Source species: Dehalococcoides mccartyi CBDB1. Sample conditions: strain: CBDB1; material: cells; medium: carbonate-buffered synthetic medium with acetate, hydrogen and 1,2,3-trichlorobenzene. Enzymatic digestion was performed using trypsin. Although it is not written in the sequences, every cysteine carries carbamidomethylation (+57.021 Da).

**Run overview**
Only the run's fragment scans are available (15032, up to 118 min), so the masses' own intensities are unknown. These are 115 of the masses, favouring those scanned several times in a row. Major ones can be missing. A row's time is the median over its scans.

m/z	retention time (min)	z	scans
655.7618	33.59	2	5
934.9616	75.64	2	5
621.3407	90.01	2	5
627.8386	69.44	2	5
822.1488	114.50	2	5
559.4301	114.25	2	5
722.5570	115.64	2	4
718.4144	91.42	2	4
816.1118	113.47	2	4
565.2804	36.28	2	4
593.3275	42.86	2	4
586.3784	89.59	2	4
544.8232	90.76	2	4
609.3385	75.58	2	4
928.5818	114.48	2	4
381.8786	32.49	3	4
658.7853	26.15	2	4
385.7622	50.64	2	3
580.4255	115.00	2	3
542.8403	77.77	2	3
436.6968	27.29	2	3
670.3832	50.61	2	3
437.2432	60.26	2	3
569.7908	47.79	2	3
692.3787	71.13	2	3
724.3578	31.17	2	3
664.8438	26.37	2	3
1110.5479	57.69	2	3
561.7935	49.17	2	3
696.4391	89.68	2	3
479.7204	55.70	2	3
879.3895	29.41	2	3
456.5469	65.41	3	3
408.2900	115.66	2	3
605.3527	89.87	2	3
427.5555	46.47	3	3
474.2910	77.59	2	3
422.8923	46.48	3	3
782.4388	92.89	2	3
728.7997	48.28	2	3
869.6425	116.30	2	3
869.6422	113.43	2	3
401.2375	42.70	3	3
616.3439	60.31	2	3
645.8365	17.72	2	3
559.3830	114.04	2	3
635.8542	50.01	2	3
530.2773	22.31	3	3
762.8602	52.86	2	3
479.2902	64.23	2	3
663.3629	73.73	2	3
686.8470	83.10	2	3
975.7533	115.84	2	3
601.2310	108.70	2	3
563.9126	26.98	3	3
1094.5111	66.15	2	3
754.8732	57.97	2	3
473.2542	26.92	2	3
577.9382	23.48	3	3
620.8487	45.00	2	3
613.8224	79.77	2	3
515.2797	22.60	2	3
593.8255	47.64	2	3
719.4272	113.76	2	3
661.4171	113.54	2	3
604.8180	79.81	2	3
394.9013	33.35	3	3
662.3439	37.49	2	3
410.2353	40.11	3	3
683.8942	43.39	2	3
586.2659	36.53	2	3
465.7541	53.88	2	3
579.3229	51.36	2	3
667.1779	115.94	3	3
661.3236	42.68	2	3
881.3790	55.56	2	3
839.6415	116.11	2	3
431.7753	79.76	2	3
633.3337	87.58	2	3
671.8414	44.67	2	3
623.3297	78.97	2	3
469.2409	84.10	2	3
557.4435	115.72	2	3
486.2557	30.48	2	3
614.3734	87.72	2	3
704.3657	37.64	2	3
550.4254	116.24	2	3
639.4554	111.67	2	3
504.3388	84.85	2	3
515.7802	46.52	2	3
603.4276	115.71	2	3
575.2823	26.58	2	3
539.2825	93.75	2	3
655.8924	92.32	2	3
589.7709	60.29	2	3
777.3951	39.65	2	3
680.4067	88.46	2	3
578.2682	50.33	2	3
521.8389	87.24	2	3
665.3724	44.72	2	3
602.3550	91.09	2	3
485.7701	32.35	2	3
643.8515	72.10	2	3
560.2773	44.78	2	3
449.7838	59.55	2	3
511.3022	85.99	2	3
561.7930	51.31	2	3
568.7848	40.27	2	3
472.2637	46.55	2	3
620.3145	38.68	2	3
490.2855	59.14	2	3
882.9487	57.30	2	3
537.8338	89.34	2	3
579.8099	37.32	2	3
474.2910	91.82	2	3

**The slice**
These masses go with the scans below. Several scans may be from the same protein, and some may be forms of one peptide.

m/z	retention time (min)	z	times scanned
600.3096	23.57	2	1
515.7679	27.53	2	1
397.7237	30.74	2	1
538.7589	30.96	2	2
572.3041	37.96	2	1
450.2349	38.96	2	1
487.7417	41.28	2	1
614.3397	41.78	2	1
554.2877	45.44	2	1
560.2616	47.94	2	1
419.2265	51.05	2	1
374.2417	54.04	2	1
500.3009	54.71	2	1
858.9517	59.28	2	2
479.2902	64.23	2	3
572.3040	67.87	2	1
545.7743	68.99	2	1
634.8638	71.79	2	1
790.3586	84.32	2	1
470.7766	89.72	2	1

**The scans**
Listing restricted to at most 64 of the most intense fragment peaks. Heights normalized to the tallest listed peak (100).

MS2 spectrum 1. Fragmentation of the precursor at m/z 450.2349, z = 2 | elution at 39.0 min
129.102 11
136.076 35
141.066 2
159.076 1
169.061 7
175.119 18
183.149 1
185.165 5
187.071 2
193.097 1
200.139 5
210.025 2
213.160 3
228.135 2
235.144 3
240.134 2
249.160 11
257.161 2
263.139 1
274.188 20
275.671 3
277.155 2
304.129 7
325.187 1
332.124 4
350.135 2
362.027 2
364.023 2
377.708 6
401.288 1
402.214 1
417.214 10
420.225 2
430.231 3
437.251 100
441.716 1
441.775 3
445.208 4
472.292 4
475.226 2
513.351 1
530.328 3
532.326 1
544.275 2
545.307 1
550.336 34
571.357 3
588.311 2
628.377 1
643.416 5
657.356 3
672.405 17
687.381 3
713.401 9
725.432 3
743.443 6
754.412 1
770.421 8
Leading candidate: EGYIYVR
P(correct): 0.99
Alternative assignments: none in contention
Source protein: Hydrogenase subunit HymB (cbdbA846, A0A916KMF7)
Annotated peaks: y1 +R (175.12) | y2 +V (274.19) | y3 +Y (437.25) | y4 +I (550.34) | y4²⁺ (275.67) | y5 +Y (713.40) | y6 +G (770.42) | b2 +EG (187.07) | b3 +Y (350.14) | y2-NH3 (257.16) | y3-NH3 (420.23) | y4-H2O (532.33) | b2-H2O (169.06) | b3-H2O (332.12) | b4-H2O (445.21) | a2 (159.08) | internal YV-CO (235.14) | internal YI-CO (249.16) | internal YV (263.14) | internal YI (277.16) | immonium Y (136.08)

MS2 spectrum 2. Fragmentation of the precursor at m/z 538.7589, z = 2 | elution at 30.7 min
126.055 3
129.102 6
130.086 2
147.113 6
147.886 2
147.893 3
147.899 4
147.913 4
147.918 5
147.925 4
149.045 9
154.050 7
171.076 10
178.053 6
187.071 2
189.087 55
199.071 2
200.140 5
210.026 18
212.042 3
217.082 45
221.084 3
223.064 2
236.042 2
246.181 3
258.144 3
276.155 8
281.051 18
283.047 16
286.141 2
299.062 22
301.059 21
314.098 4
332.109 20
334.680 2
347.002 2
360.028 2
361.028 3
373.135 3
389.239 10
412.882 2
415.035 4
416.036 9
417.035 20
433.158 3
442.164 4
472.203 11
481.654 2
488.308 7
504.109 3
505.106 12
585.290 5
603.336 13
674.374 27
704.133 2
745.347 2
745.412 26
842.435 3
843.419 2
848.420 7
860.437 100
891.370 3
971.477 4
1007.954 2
Leading candidate: SEDAADVIEK
P(correct): 0.99
Alternative assignments: none in contention
Source protein: Hydrogenase subunit HymB (cbdbA846, A0A916KMF7)
Annotated peaks: y1 +K (147.11) | y2 +E (276.16) | y3 +I (389.24) | y4 +V (488.31) | y5 +D (603.34) | y6 +A (674.37) | y7 +A (745.41) | y8 +D (860.44) | b2 +SE (217.08) | b3 +D (332.11) | y1-H2O (129.10) | y1-NH3 (130.09) | y2-H2O (258.14) | y9-H2O (971.48) | b2-H2O (199.07) | b3-H2O (314.10) | a2 (189.09) | internal DA (187.07) | internal ADV (286.14) | internal DAAD (373.14)

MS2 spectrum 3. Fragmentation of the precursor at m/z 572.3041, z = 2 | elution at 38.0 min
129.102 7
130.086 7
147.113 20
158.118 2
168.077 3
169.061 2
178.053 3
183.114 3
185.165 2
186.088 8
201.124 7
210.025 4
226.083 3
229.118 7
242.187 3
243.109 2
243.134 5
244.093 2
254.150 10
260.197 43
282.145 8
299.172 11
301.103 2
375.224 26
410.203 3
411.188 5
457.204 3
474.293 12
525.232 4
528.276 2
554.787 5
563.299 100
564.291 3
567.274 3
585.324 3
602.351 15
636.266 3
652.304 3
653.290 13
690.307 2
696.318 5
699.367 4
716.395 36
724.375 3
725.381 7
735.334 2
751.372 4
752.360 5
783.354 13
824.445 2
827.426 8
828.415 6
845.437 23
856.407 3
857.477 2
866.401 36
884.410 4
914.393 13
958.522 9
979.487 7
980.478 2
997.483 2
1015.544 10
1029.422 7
Leading candidate: QGLENQVDIK
P(correct): 0.99
Alternative assignments: none in contention
Source protein: Hydrogenase subunit HymB (cbdbA846, A0A916KMF7)
Annotated peaks: y1 +K (147.11) | y2 +I (260.20) | y3 +D (375.22) | y4 +V (474.29) | y5 +Q (602.35) | y6 +N (716.40) | y7 +E (845.44) | y8 +L (958.52) | y9 +G (1015.54) | b2 +QG (186.09) | b3 +L (299.17) | b8 (884.41) | y1-H2O (129.10) | y1-NH3 (130.09) | y2-H2O (242.19) | y5-NH3 (585.32) | y6-NH3 (699.37) | y7-H2O (827.43) | y7-NH3 (828.42) | b2-H2O (168.08) | b2-NH3 (169.06) | b3-NH3 (282.15) | b4-H2O (410.20) | b4-NH3 (411.19) | b5-NH3 (525.23) | b6-H2O (652.30) | b6-NH3 (653.29) | b7-H2O (751.37) | b7-NH3 (752.36) | b8-H2O (866.40) | b9-H2O (979.49) | b9-NH3 (980.48) | precursor-H2O²⁺ (563.30) | internal DI-CO (201.12) | internal EN-H2O (226.08) | internal DI (229.12) | internal NQ (243.11) | internal LE (243.13) | internal EN (244.09) | internal NQVD (457.20)

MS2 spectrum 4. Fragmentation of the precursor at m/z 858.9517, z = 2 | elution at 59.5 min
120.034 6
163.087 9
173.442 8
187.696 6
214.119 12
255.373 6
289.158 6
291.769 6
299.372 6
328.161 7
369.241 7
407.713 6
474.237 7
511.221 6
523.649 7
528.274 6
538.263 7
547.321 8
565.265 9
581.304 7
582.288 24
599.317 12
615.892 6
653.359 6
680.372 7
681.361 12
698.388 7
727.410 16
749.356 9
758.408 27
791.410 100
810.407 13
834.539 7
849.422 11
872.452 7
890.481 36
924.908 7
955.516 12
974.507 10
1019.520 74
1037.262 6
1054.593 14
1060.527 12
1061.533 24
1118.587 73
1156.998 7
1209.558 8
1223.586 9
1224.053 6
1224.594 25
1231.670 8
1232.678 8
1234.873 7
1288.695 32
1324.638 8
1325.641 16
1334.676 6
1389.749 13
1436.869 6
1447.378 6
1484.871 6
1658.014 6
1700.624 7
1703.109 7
Leading candidate: VNNTGLVEVPM(ox)GTTLR
P(correct): 0.99
Alternative assignments: none in contention
Source protein: Hydrogenase subunit HymB (cbdbA846, A0A916KMF7)
Annotated peaks: y5 (547.32) | y7 +PM(ox) (791.41) | y8 +V (890.48) | y9 +E (1019.52) | y10 +V (1118.59) | y11 +L (1231.67) | y12 +G (1288.70) | y13 +T (1389.75) | b2 +VN (214.12) | b3 +N (328.16) | b6 +TGL (599.32) | b7 +V (698.39) | y7-CH4SO (727.41) | y9-CH4SO (955.52) | y10-CH4SO (1054.59) | b6-H2O (581.30) | b6-NH3 (582.29) | b7-H2O (680.37) | b7-NH3 (681.36) | b8-NH3 (810.41) | y11+i (1232.68)

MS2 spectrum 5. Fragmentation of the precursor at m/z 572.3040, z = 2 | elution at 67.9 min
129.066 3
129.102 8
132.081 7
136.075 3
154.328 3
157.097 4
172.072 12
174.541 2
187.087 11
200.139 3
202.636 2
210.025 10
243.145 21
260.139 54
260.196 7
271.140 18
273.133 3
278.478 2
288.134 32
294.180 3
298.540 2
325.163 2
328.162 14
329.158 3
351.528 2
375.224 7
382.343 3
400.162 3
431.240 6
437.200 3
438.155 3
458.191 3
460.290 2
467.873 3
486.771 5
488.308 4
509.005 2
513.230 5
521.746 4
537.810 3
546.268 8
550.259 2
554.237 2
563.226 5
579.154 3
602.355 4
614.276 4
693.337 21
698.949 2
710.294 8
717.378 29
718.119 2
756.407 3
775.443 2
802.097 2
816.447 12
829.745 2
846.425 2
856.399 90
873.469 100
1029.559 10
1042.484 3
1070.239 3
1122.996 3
The same precursor as scan 3, but 30 min later. The peaks in common include scan 3's y2, y3 and y5.
Leading candidate: QGLENQVDIK
P(correct): 0.90
Alternative assignments: none in contention
Source protein: Hydrogenase subunit HymB (cbdbA846, A0A916KMF7)
Annotated peaks: y2 +IK (260.20) | y3 +D (375.22) | y5 +QV (602.36) | y1-H2O (129.10)
Likely co-fragmented peptide: TWYFDHFK [z=2] - b2 (288.13) | y2 (294.18) | y3 (431.24) | y4 (546.27) | y5 (693.34) | y6 (856.40) | y7 (1042.48)

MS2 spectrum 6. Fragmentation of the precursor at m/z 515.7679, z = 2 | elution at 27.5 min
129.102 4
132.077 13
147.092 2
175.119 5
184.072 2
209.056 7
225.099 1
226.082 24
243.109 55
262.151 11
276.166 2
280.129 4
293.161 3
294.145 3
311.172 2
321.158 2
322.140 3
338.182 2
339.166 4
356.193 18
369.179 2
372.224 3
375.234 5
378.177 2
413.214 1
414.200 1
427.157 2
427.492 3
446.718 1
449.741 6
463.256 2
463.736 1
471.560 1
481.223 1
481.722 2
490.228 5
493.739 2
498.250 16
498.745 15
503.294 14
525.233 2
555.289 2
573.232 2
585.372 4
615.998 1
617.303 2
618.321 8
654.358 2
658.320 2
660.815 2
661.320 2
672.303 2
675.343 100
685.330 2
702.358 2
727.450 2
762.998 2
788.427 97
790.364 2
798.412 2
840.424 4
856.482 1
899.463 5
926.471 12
Leading candidate: NQLGDQISR
P(correct): 0.99
Alternative assignments: none in contention
Source protein: PAC2 family protein (cbdbA865, A0A916KMJ3)
Annotated peaks: y1 +R (175.12) | y2 +S (262.15) | y3 +I (375.23) | y4 +Q (503.29) | y5 +D (618.32) | y6 +G (675.34) | y7 +L (788.43) | b2 +NQ (243.11) | b3 +L (356.19) | b4 +G (413.21) | y6-NH3 (658.32) | y8-NH3 (899.46) | y8-H2O²⁺ (449.74) | b2-H2O (225.10) | b2-NH3 (226.08) | b3-H2O (338.18) | b3-NH3 (339.17) | internal QLGD (414.20)

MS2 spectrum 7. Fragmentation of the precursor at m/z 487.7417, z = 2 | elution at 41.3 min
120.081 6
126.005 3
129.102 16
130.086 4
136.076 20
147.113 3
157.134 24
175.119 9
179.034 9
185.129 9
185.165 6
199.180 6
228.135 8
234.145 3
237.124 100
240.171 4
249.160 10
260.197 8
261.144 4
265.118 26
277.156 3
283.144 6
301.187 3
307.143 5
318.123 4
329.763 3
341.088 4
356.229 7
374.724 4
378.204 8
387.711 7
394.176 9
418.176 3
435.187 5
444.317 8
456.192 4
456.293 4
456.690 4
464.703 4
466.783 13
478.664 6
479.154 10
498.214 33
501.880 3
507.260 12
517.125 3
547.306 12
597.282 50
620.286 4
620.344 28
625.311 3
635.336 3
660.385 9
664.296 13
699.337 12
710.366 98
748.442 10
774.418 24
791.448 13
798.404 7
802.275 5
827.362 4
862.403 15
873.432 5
Leading candidate: TYLVYCR
P(correct): 0.99
Alternative assignments: none in contention
Source protein: Rhodanese-like domain protein (cbdbA1349, A0A916NVU0)
Annotated peaks: y1 +R (175.12) | y3 +YC (498.21) | y4 +V (597.28) | y5 +L (710.37) | y6 +Y (873.43) | b2 +TY (265.12) | b3 +L (378.20) | y2-NH3 (318.12) | a2 (237.12) | internal YL-CO (249.16) | internal YL (277.16) | immonium Y (136.08)

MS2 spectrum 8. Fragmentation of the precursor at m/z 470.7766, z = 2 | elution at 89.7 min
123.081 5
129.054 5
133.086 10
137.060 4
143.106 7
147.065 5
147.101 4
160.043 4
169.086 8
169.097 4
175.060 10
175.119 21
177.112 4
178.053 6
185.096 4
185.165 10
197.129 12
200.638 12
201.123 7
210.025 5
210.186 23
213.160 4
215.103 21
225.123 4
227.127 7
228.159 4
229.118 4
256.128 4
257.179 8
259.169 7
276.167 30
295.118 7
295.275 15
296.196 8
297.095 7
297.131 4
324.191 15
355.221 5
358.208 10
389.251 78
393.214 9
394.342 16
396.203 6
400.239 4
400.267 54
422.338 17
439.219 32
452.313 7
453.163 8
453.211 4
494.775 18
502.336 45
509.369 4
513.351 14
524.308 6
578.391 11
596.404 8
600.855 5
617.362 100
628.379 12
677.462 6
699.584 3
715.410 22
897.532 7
Leading candidate: (pyro)-QLVDILTR
P(correct): 0.99
Alternative assignments: none in contention
Source protein: Hydrogenase subunit HymB (cbdbA846, A0A916KMF7)
Annotated peaks: y1 +R (175.12) | y2 +T (276.17) | y3 +L (389.25) | y4 +I (502.34) | y5 +D (617.36) | b2 +(pyro)-QL (225.12) | b3 +V (324.19) | b4 +D (439.22) | a2 (197.13) | a3 (296.20) | internal LV-CO (185.17) | internal DI-CO (201.12) | internal LV (213.16) | internal VD (215.10) | internal DI (229.12)

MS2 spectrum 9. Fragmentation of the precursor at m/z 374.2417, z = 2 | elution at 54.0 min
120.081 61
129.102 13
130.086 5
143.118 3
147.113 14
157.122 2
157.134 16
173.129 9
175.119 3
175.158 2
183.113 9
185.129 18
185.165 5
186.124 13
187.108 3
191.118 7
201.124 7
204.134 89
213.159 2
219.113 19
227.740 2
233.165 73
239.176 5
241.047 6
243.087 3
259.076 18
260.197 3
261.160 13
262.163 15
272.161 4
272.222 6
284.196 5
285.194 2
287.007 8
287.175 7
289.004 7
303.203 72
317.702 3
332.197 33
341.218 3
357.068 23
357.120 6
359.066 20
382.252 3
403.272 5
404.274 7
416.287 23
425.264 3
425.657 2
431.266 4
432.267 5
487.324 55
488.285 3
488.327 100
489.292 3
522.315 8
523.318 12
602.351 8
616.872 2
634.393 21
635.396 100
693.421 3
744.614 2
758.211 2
Leading candidate: IFALVGK
P(correct): 0.99
Alternative assignments: none in contention
Source protein: Hydrogenase subunit HymB (cbdbA846, A0A916KMF7)
Annotated peaks: y1 +K (147.11) | y2 +G (204.13) | y3 +V (303.20) | y4 +L (416.29) | y5 +A (487.32) | y6 +F (634.39) | y6²⁺ (317.70) | b2 +IF (261.16) | b3 +A (332.20) | y1-H2O (129.10) | y1-NH3 (130.09) | y2-H2O (186.12) | y2-NH3 (187.11) | y3-H2O (285.19) | a2 (233.17) | internal AL-CO (157.13) | internal AL (185.13) | internal LV-CO (185.17) | internal FA-CO (191.12) | internal LV (213.16) | internal FA (219.11) | internal ALV (284.20) | internal ALVG (341.22) | internal FALV (431.27) | immonium F (120.08)

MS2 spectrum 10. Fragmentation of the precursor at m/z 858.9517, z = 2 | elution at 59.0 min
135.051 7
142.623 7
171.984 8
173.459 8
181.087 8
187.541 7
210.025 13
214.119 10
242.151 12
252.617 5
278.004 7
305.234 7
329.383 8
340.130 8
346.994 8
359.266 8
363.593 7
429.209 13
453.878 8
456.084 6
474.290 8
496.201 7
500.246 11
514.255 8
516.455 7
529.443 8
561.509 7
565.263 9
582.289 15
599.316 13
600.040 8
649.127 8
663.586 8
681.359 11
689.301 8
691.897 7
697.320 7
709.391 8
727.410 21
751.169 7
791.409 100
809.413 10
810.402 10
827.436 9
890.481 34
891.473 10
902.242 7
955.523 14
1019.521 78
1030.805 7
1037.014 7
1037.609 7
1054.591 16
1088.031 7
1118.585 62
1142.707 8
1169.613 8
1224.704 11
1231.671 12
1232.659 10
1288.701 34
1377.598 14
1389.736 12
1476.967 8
Same precursor as scan 4. Recurring here: that scan's b6, y7, y8, y9, y10, y11, y12 and y13.
Leading candidate: VNNTGLVEVPM(ox)GTTLR
P(correct): 0.99
Alternative assignments: none in contention
Source protein: Hydrogenase subunit HymB (cbdbA846, A0A916KMF7)
Annotated peaks: y7 (791.41) | y8 +V (890.48) | y9 +E (1019.52) | y10 +V (1118.59) | y11 +L (1231.67) | y12 +G (1288.70) | y13 +T (1389.74) | y15²⁺ +NN (809.41) | b2 +VN (214.12) | b4 +NT (429.21) | b6 +GL (599.32) | b8 +VE (827.44) | y7-CH4SO (727.41) | y9-CH4SO (955.52) | y10-CH4SO (1054.59) | b6-NH3 (582.29) | b7-NH3 (681.36) | b8-NH3 (810.40)

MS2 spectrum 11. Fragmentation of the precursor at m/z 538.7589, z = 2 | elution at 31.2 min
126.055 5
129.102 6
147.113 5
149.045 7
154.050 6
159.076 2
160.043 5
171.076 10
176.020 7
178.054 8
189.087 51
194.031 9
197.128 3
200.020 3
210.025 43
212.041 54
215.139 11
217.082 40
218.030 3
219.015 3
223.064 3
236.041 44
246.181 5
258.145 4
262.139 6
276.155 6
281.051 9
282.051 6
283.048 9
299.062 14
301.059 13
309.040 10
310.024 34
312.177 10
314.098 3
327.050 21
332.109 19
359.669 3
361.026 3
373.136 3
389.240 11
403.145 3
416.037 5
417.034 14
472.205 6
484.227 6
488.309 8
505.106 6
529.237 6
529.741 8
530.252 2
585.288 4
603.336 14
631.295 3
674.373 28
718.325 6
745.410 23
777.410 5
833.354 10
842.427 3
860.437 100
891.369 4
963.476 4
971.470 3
The same precursor as scan 2. Shared peaks include scan 2's y1, y2, y3, y4, y5, y6, y7 and y8.
Leading candidate: SEDAADVIEK
P(correct): 0.99
Alternative assignments: none in contention
Source protein: Hydrogenase subunit HymB (cbdbA846, A0A916KMF7)
Annotated peaks: y1 +K (147.11) | y2 +E (276.16) | y3 +I (389.24) | y4 +V (488.31) | y5 +D (603.34) | y6 +A (674.37) | y7 +A (745.41) | y8 +D (860.44) | b2 +SE (217.08) | b3 +D (332.11) | b4 +A (403.15) | y1-H2O (129.10) | y2-H2O (258.15) | y8-H2O (842.43) | y9-H2O (971.47) | b3-H2O (314.10) | a2 (189.09) | internal DAAD (373.14)

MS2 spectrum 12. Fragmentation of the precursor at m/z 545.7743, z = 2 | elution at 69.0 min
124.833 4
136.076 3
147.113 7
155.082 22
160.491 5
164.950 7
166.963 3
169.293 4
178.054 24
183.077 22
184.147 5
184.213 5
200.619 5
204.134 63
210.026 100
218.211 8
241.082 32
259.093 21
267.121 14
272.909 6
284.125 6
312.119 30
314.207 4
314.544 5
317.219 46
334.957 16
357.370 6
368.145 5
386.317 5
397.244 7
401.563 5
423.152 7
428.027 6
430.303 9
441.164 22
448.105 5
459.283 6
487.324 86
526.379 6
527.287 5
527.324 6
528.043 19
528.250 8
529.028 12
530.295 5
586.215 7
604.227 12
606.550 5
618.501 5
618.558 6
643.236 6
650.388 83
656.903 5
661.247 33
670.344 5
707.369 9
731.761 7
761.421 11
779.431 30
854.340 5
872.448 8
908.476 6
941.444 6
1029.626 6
Leading candidate: (pyro)-QAEEYGLLGK
P(correct): 0.99
Alternative assignments: none in contention
Source protein: Hydrogenase subunit HymB (cbdbA846, A0A916KMF7)
Annotated peaks: y1 +K (147.11) | y2 +G (204.13) | y3 +L (317.22) | y4 +L (430.30) | y5 +G (487.32) | y6 +Y (650.39) | y7 +E (779.43) | y8 +E (908.48) | b2 +(pyro)-QA (183.08) | b3 +E (312.12) | b4 +E (441.16) | b5 +Y (604.23) | b6 +G (661.25) | y7-H2O (761.42) | b4-H2O (423.15) | b5-H2O (586.22) | b6-H2O (643.24) | a2 (155.08) | a3 (284.13) | internal EE-H2O (241.08) | internal EE (259.09) | immonium Y (136.08)

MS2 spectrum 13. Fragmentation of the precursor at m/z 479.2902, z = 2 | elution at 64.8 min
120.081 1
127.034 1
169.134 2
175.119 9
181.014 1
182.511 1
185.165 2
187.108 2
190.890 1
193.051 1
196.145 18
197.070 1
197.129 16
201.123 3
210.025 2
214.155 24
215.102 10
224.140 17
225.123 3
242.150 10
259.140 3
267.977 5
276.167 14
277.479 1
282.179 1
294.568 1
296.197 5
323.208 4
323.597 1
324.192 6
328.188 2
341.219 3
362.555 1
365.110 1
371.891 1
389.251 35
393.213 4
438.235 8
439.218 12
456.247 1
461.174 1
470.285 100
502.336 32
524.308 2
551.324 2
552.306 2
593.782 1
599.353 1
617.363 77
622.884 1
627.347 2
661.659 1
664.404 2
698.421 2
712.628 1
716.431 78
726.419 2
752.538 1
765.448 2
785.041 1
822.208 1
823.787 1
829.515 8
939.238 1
Against scan 8, this peptide measures about 17.03 Da heavier. Recurring here: scan 8's y1, y2, y3, y4 and y5. Moved by the same mass: that scan's b2 to 242.15, b3 to 341.22, b4 to 456.25.
Leading candidate: QLVDILTR
P(correct): 0.99
Alternative assignments: none in contention
Source protein: Hydrogenase subunit HymB (cbdbA846, A0A916KMF7)
Annotated peaks: y1 +R (175.12) | y2 +T (276.17) | y3 +L (389.25) | y4 +I (502.34) | y5 +D (617.36) | y6 +V (716.43) | y7 +L (829.52) | b2 +QL (242.15) | b3 +V (341.22) | b4 +D (456.25) | y2-NH3 (259.14) | y5-H2O (599.35) | y6-H2O (698.42) | b2-H2O (224.14) | b2-NH3 (225.12) | b3-H2O (323.21) | b3-NH3 (324.19) | b4-H2O (438.24) | b4-NH3 (439.22) | b5-H2O (551.32) | b5-NH3 (552.31) | b6-H2O (664.40) | b7-H2O (765.45) | a2 (214.16) | precursor-H2O²⁺ (470.29) | internal VD-CO (187.11) | internal VD (215.10) | internal LVD (328.19)

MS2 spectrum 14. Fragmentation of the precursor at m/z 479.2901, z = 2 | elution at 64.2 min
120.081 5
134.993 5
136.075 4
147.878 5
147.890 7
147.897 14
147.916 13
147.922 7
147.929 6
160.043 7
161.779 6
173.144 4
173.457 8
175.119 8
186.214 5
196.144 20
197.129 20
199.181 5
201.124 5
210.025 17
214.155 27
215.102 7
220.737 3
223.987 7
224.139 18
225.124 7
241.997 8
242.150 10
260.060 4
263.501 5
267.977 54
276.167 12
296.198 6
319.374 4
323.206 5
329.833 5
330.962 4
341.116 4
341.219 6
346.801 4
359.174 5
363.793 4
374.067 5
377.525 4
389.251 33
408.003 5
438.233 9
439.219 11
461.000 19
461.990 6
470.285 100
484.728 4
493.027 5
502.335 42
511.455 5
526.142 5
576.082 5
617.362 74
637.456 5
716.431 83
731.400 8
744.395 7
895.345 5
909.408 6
Same precursor as scan 13. Shared peaks include scan 13's b2, b3, y1, y2, y3, y4, y5 and y6.
Leading candidate: QLVDILTR
P(correct): 0.99
Alternative assignments: none in contention
Source protein: Hydrogenase subunit HymB (cbdbA846, A0A916KMF7)
Annotated peaks: y1 +R (175.12) | y2 +T (276.17) | y3 +L (389.25) | y4 +I (502.34) | y5 +D (617.36) | y6 +V (716.43) | b2 +QL (242.15) | b3 +V (341.22) | b2-H2O (224.14) | b2-NH3 (225.12) | b3-H2O (323.21) | b4-H2O (438.23) | b4-NH3 (439.22) | a2 (214.16) | precursor-H2O²⁺ (470.29) | internal VD (215.10)

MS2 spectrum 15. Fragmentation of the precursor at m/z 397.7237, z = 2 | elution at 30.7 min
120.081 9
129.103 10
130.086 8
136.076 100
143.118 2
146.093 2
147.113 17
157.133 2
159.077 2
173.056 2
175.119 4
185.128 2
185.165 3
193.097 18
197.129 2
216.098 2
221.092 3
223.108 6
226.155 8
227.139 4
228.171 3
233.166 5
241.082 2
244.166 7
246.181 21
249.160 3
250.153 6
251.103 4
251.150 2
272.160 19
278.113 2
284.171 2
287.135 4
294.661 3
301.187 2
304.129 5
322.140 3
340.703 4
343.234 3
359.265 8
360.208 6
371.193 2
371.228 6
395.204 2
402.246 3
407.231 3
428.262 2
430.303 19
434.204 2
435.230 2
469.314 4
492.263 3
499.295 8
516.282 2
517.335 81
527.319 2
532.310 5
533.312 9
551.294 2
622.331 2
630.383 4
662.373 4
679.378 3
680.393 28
Leading candidate: GGYSALVK
P(correct): 0.99
Alternative assignments: none in contention
Source protein: Hydrogenase subunit HymB (cbdbA846, A0A916KMF7)
Annotated peaks: y1 +K (147.11) | y2 +V (246.18) | y3 +L (359.27) | y4 +A (430.30) | y5 +S (517.34) | y6 +Y (680.39) | y6²⁺ (340.70) | b3 +GGY (278.11) | y1-H2O (129.10) | y1-NH3 (130.09) | y2-H2O (228.17) | y7-H2O²⁺ (360.21) | internal AL-CO (157.13) | internal SA (159.08) | internal AL (185.13) | internal GY-CO (193.10) | internal GY (221.09) | internal YS-CO (223.11) | internal YS (251.10) | internal SAL (272.16) | internal YSA-H2O (304.13) | internal YSA (322.14) | internal SALV (371.23) | immonium Y (136.08)

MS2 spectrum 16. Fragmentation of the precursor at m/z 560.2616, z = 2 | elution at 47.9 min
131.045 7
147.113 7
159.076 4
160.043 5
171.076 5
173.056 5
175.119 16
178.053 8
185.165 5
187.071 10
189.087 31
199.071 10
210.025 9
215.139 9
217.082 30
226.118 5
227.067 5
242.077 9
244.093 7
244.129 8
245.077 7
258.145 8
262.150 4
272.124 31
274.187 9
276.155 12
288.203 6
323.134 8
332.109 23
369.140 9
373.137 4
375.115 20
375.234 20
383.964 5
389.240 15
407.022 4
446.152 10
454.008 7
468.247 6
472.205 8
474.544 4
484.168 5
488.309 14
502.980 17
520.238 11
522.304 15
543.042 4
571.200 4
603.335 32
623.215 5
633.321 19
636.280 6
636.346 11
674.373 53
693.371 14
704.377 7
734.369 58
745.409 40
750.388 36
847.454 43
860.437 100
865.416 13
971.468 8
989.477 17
Relative to scan 2, the neutral mass is about 43.01 Da heavier. The peaks in common include scan 2's y1, y2, y3, y4, y5, y6, y7 and y8. Shifted by that mass: scan 2's b3 to 375.12.
Leading candidate: (carb)-SEDAADVIEK
P(correct): 0.90
Alternative assignments: none in contention
Source protein: Hydrogenase subunit HymB (cbdbA846, A0A916KMF7)
Annotated peaks: y1 +K (147.11) | y2 +E (276.16) | y3 +I (389.24) | y4 +V (488.31) | y5 +D (603.34) | y6 +A (674.37) | y7 +A (745.41) | y8 +D (860.44) | y9 +E (989.48) | b1 +(carb)-S (131.05) | b3 +ED (375.12) | b4 +A (446.15) | y2-H2O (258.15) | y9-H2O (971.47) | b2-H2O (242.08) | internal DAAD (373.14)

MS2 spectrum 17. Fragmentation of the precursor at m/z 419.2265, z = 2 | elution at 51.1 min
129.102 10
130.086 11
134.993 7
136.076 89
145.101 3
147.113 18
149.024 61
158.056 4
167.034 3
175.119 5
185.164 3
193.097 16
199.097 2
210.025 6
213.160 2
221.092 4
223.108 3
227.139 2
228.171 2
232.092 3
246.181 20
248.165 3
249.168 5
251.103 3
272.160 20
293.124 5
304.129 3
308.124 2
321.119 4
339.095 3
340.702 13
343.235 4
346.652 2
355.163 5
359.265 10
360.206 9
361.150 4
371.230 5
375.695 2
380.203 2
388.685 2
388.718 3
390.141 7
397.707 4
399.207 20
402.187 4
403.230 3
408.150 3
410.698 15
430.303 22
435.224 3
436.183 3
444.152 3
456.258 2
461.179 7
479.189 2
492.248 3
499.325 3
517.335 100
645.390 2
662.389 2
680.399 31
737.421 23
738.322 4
Relative to scan 15, the neutral mass is about 43.01 Da heavier. Shared peaks include that scan's y1, y2, y3, y4, y5, y6 and y6²⁺. Moved by the same mass: that scan's b3 to 321.12.
Leading candidate: (carb)-GGYSALVK
P(correct): 0.90
Alternative assignments: none in contention
Source protein: Hydrogenase subunit HymB (cbdbA846, A0A916KMF7)
Annotated peaks: y1 +K (147.11) | y2 +V (246.18) | y3 +L (359.27) | y4 +A (430.30) | y5 +S (517.34) | y6 +Y (680.40) | y6²⁺ (340.70) | y7 +G (737.42) | b2 +(carb)-GG (158.06) | b3 +Y (321.12) | b4 +S (408.15) | b5 +A (479.19) | y1-H2O (129.10) | y1-NH3 (130.09) | y2-H2O (228.17) | y5-H2O (499.33) | y6-H2O (662.39) | y7-H2O²⁺ (360.21) | b4-H2O (390.14) | b5-H2O (461.18) | a3 (293.12) | internal LV-CO (185.16) | internal GY-CO (193.10) | internal LV (213.16) | internal GY (221.09) | internal YS-CO (223.11) | internal YS (251.10) | internal SAL (272.16) | internal GYS (308.12) | internal SALV (371.23) | internal YSAL (435.22) | immonium Y (136.08)

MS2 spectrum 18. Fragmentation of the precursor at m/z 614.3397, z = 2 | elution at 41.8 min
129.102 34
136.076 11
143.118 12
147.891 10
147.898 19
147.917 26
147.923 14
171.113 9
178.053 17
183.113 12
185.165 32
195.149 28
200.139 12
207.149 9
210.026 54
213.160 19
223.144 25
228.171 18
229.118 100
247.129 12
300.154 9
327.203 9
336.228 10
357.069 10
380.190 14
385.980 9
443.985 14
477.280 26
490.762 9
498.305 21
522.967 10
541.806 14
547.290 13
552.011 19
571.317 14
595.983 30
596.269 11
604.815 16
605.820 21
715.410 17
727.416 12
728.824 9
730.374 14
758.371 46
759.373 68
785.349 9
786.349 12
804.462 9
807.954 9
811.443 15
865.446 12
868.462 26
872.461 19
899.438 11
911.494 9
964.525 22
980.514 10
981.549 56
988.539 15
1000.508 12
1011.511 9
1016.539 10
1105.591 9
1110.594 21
Leading candidate: VKNGVANQGLEV
P(correct): 0.99
Alternative assignments: none in contention
Source protein: Aspartate 1-decarboxylase (panD, Q3ZXG1)
Annotated peaks: y2 +EV (247.13) | y7 (730.37) | y10 +NGV (1000.51) | b2 +VK (228.17) | b5 +NGV (498.31) | b8 +ANQ (811.44) | b9 +G (868.46) | b10 +L (981.55) | b11 +E (1110.59) | y2-H2O (229.12) | b10-NH3 (964.53) | b11-NH3²⁺ (547.29) | precursor-NH3²⁺ (605.82) | internal GLE (300.15)

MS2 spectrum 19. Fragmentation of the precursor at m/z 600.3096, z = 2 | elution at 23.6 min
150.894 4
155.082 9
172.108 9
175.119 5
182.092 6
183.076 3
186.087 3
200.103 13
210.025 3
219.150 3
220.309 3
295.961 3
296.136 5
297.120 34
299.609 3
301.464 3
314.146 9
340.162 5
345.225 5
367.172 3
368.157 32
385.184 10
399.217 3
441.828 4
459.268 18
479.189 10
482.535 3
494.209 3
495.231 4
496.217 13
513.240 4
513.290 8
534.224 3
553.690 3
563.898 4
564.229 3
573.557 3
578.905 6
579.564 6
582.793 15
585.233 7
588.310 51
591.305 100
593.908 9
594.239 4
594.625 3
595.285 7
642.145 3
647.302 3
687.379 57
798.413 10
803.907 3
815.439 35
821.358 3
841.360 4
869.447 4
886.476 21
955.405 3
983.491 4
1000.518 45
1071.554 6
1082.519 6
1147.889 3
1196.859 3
Leading candidate: QANAQVENGLR
P(correct): 0.99
Alternative assignments: none in contention
Source protein: PAC2 family protein (cbdbA865, A0A916KMJ3)
Annotated peaks: y1 +R (175.12) | y3 +GL (345.23) | y4 +N (459.27) | y5 +E (588.31) | y6 +V (687.38) | y7 +Q (815.44) | y8 +A (886.48) | y9 +N (1000.52) | y10 +A (1071.55) | b2 +QA (200.10) | b3 +N (314.15) | b4 +A (385.18) | b5 +Q (513.24) | y7-NH3 (798.41) | y7-H2O²⁺ (399.22) | y8-NH3 (869.45) | y9-NH3 (983.49) | b2-H2O (182.09) | b2-NH3 (183.08) | b3-H2O (296.14) | b3-NH3 (297.12) | b4-H2O (367.17) | b4-NH3 (368.16) | b5-H2O (495.23) | b5-NH3 (496.22) | b6-NH3 (595.29) | a2 (172.11) | precursor-H2O²⁺ (591.31) | internal AN (186.09)

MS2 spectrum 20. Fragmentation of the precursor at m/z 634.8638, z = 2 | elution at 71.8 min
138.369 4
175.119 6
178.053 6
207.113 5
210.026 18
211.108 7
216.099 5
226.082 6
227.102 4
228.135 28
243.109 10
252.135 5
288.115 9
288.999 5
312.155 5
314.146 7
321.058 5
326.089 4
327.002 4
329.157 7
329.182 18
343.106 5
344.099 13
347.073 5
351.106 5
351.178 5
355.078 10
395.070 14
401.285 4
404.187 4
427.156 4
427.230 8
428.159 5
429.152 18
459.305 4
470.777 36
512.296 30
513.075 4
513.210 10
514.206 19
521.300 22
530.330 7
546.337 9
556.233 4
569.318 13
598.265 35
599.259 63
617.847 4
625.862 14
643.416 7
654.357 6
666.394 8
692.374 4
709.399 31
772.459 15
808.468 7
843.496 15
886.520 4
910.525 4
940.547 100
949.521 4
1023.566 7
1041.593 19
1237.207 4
Leading candidate: LNTPAELEILR
P(correct): 0.99
Alternative assignments: none in contention
Source protein: Hydrogenase subunit HymB (cbdbA846, A0A916KMF7)
Annotated peaks: y1 +R (175.12) | y3 +IL (401.29) | y4 +E (530.33) | y5 +L (643.42) | y6 +E (772.46) | y7 +A (843.50) | y8 +P (940.55) | y8²⁺ (470.78) | y9 +T (1041.59) | y9²⁺ (521.30) | b2 +LN (228.14) | b3 +T (329.18) | y9-H2O²⁺ (512.30) | y10-H2O²⁺ (569.32) | b2-NH3 (211.11) | b3-NH3 (312.16) | precursor-H2O²⁺ (625.86) | internal NT (216.10)

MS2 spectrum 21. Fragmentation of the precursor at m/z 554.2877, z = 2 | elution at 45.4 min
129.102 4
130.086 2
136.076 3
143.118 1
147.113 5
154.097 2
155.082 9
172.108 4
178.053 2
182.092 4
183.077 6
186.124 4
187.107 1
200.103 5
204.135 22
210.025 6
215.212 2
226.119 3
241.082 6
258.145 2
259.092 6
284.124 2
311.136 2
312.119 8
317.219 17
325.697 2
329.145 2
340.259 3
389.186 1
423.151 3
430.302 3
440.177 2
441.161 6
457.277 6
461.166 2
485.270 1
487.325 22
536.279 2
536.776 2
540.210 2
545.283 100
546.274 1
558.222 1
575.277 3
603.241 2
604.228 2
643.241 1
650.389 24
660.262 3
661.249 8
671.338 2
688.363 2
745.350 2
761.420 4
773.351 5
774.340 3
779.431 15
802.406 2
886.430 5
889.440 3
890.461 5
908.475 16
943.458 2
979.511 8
Against scan 12, this peptide measures about 17.03 Da heavier. Shared peaks include that scan's y1, y2, y3, y4, y5, y6, y7 and y8. Shifted by that mass: scan 12's b2 to 200.10, b3 to 329.15.
Leading candidate: QAEEYGLLGK
P(correct): 0.99
Alternative assignments: none in contention
Source protein: Hydrogenase subunit HymB (cbdbA846, A0A916KMF7)
Annotated peaks: y1 +K (147.11) | y2 +G (204.14) | y3 +L (317.22) | y4 +L (430.30) | y5 +G (487.33) | y6 +Y (650.39) | y6²⁺ (325.70) | y7 +E (779.43) | y8 +E (908.48) | y9 +A (979.51) | b2 +QA (200.10) | b3 +E (329.15) | y1-H2O (129.10) | y1-NH3 (130.09) | y2-H2O (186.12) | y2-NH3 (187.11) | y7-H2O (761.42) | y8-H2O (890.46) | b2-H2O (182.09) | b2-NH3 (183.08) | b3-H2O (311.14) | b3-NH3 (312.12) | b4-H2O (440.18) | b4-NH3 (441.16) | b5-H2O (603.24) | b5-NH3 (604.23) | b6-H2O (660.26) | b6-NH3 (661.25) | b7-H2O (773.35) | b8-H2O (886.43) | b9-H2O (943.46) | a2 (172.11) | precursor-H2O²⁺ (545.28) | internal EE-H2O (241.08) | internal EE (259.09) | immonium Y (136.08)

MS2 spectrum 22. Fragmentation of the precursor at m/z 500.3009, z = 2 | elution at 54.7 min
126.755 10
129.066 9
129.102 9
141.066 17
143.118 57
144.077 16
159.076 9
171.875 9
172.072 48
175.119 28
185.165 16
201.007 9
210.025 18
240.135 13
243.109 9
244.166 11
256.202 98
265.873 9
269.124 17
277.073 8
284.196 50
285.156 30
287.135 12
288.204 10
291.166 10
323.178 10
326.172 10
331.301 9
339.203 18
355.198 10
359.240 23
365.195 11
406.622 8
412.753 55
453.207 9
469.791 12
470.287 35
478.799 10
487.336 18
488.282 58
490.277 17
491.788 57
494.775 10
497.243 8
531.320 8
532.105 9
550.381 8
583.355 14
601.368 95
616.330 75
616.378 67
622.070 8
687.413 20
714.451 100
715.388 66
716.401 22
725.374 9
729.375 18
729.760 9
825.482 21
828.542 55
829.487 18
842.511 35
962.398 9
Leading candidate: GIDIIAKNR
P(correct): 0.55
Alternative assignments: none in contention
Source protein: ATP-binding protein (VLL09_04615, A0AB38Z7Z9), if the peptide is right
Annotated peaks: y1 +R (175.12) | y5 (601.37) | y6 +I (714.45) | y7 +D (829.49) | b6 (583.36) | b8 +KN (825.48) | a2 (143.12) | precursor-NH3²⁺ (491.79)

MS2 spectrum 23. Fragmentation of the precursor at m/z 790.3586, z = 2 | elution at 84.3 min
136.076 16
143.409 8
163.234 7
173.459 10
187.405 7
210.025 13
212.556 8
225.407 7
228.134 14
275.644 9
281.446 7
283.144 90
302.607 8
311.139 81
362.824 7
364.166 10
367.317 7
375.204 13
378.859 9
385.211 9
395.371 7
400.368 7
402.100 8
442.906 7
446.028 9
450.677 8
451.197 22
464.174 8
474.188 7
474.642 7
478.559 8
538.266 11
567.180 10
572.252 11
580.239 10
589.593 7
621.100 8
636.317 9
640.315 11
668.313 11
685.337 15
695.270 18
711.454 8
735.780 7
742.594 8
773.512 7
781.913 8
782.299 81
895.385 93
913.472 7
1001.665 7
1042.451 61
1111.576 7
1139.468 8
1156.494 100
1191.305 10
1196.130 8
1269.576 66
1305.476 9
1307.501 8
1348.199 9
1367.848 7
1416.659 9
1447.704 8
Leading candidate: YFINFLSDESCGK
P(correct): 0.99
Alternative assignments: none in contention
Source protein: Hydrogenase subunit HymB (cbdbA846, A0A916KMF7)
Annotated peaks: y3 +CGK (364.17) | y4 +S (451.20) | y5 +E (580.24) | y6 +D (695.27) | y7 +S (782.30) | y8 +L (895.39) | y9 +F (1042.45) | y10 +N (1156.49) | y11 +I (1269.58) | y12 +F (1416.66) | b2 +YF (311.14) | b4 +IN (538.27) | b5 +F (685.34) | y10-NH3 (1139.47) | b5-NH3 (668.31) | a2 (283.14) | internal IN (228.13) | internal FIN (375.20) | immonium Y (136.08)

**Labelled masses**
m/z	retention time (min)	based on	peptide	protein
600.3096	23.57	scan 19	QANAQVENGLR	cbdbA865
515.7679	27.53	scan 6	NQLGDQISR	cbdbA865
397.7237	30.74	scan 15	GGYSALVK	cbdbA846
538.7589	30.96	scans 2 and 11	SEDAADVIEK	cbdbA846
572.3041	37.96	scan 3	QGLENQVDIK	cbdbA846
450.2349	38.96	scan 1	EGYIYVR	cbdbA846
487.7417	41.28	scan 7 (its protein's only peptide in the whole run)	TYLVYCR	Rhodanese-like domain protein (A0A916NVU0) (rests on one peptide)
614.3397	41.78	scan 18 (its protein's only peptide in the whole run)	VKNGVANQGLEV	panD (rests on one peptide)
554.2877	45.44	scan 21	QAEEYGLLGK	cbdbA846
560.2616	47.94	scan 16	(carb)-SEDAADVIEK	cbdbA846
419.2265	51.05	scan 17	(carb)-GGYSALVK	cbdbA846
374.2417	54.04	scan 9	IFALVGK	cbdbA846
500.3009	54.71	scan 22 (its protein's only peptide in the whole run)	GIDIIAKNR (uncertain)	ATP-binding protein (A0AB38Z7Z9), if the peptide is right (rests on one peptide)
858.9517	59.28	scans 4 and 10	VNNTGLVEVPM(ox)GTTLR	cbdbA846
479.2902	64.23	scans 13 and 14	QLVDILTR	cbdbA846
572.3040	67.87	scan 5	QGLENQVDIK	cbdbA846
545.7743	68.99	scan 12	(pyro)-QAEEYGLLGK	cbdbA846
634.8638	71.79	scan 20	LNTPAELEILR	cbdbA846
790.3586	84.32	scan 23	YFINFLSDESCGK	cbdbA846
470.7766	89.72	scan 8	(pyro)-QLVDILTR	cbdbA846

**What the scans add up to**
- Scans 1, 2, 3, 4, 5, 8, 9, 10, 11, 12, 13, 14, 15, 16, 17, 20, 21 and 23: 10 peptides of Hydrogenase subunit HymB (cbdbA846, A0A916KMF7). These scans cover residues 4-14, 55-64, 92-101, 158-165, 251-257, 273-282, 373-395, 465-477 and 487-494 of its 640 residues.
- Scans 6 and 19: 2 peptides of PAC2 family protein (cbdbA865, A0A916KMJ3). These scans cover residues 231-241 and 255-263 of its 268 residues.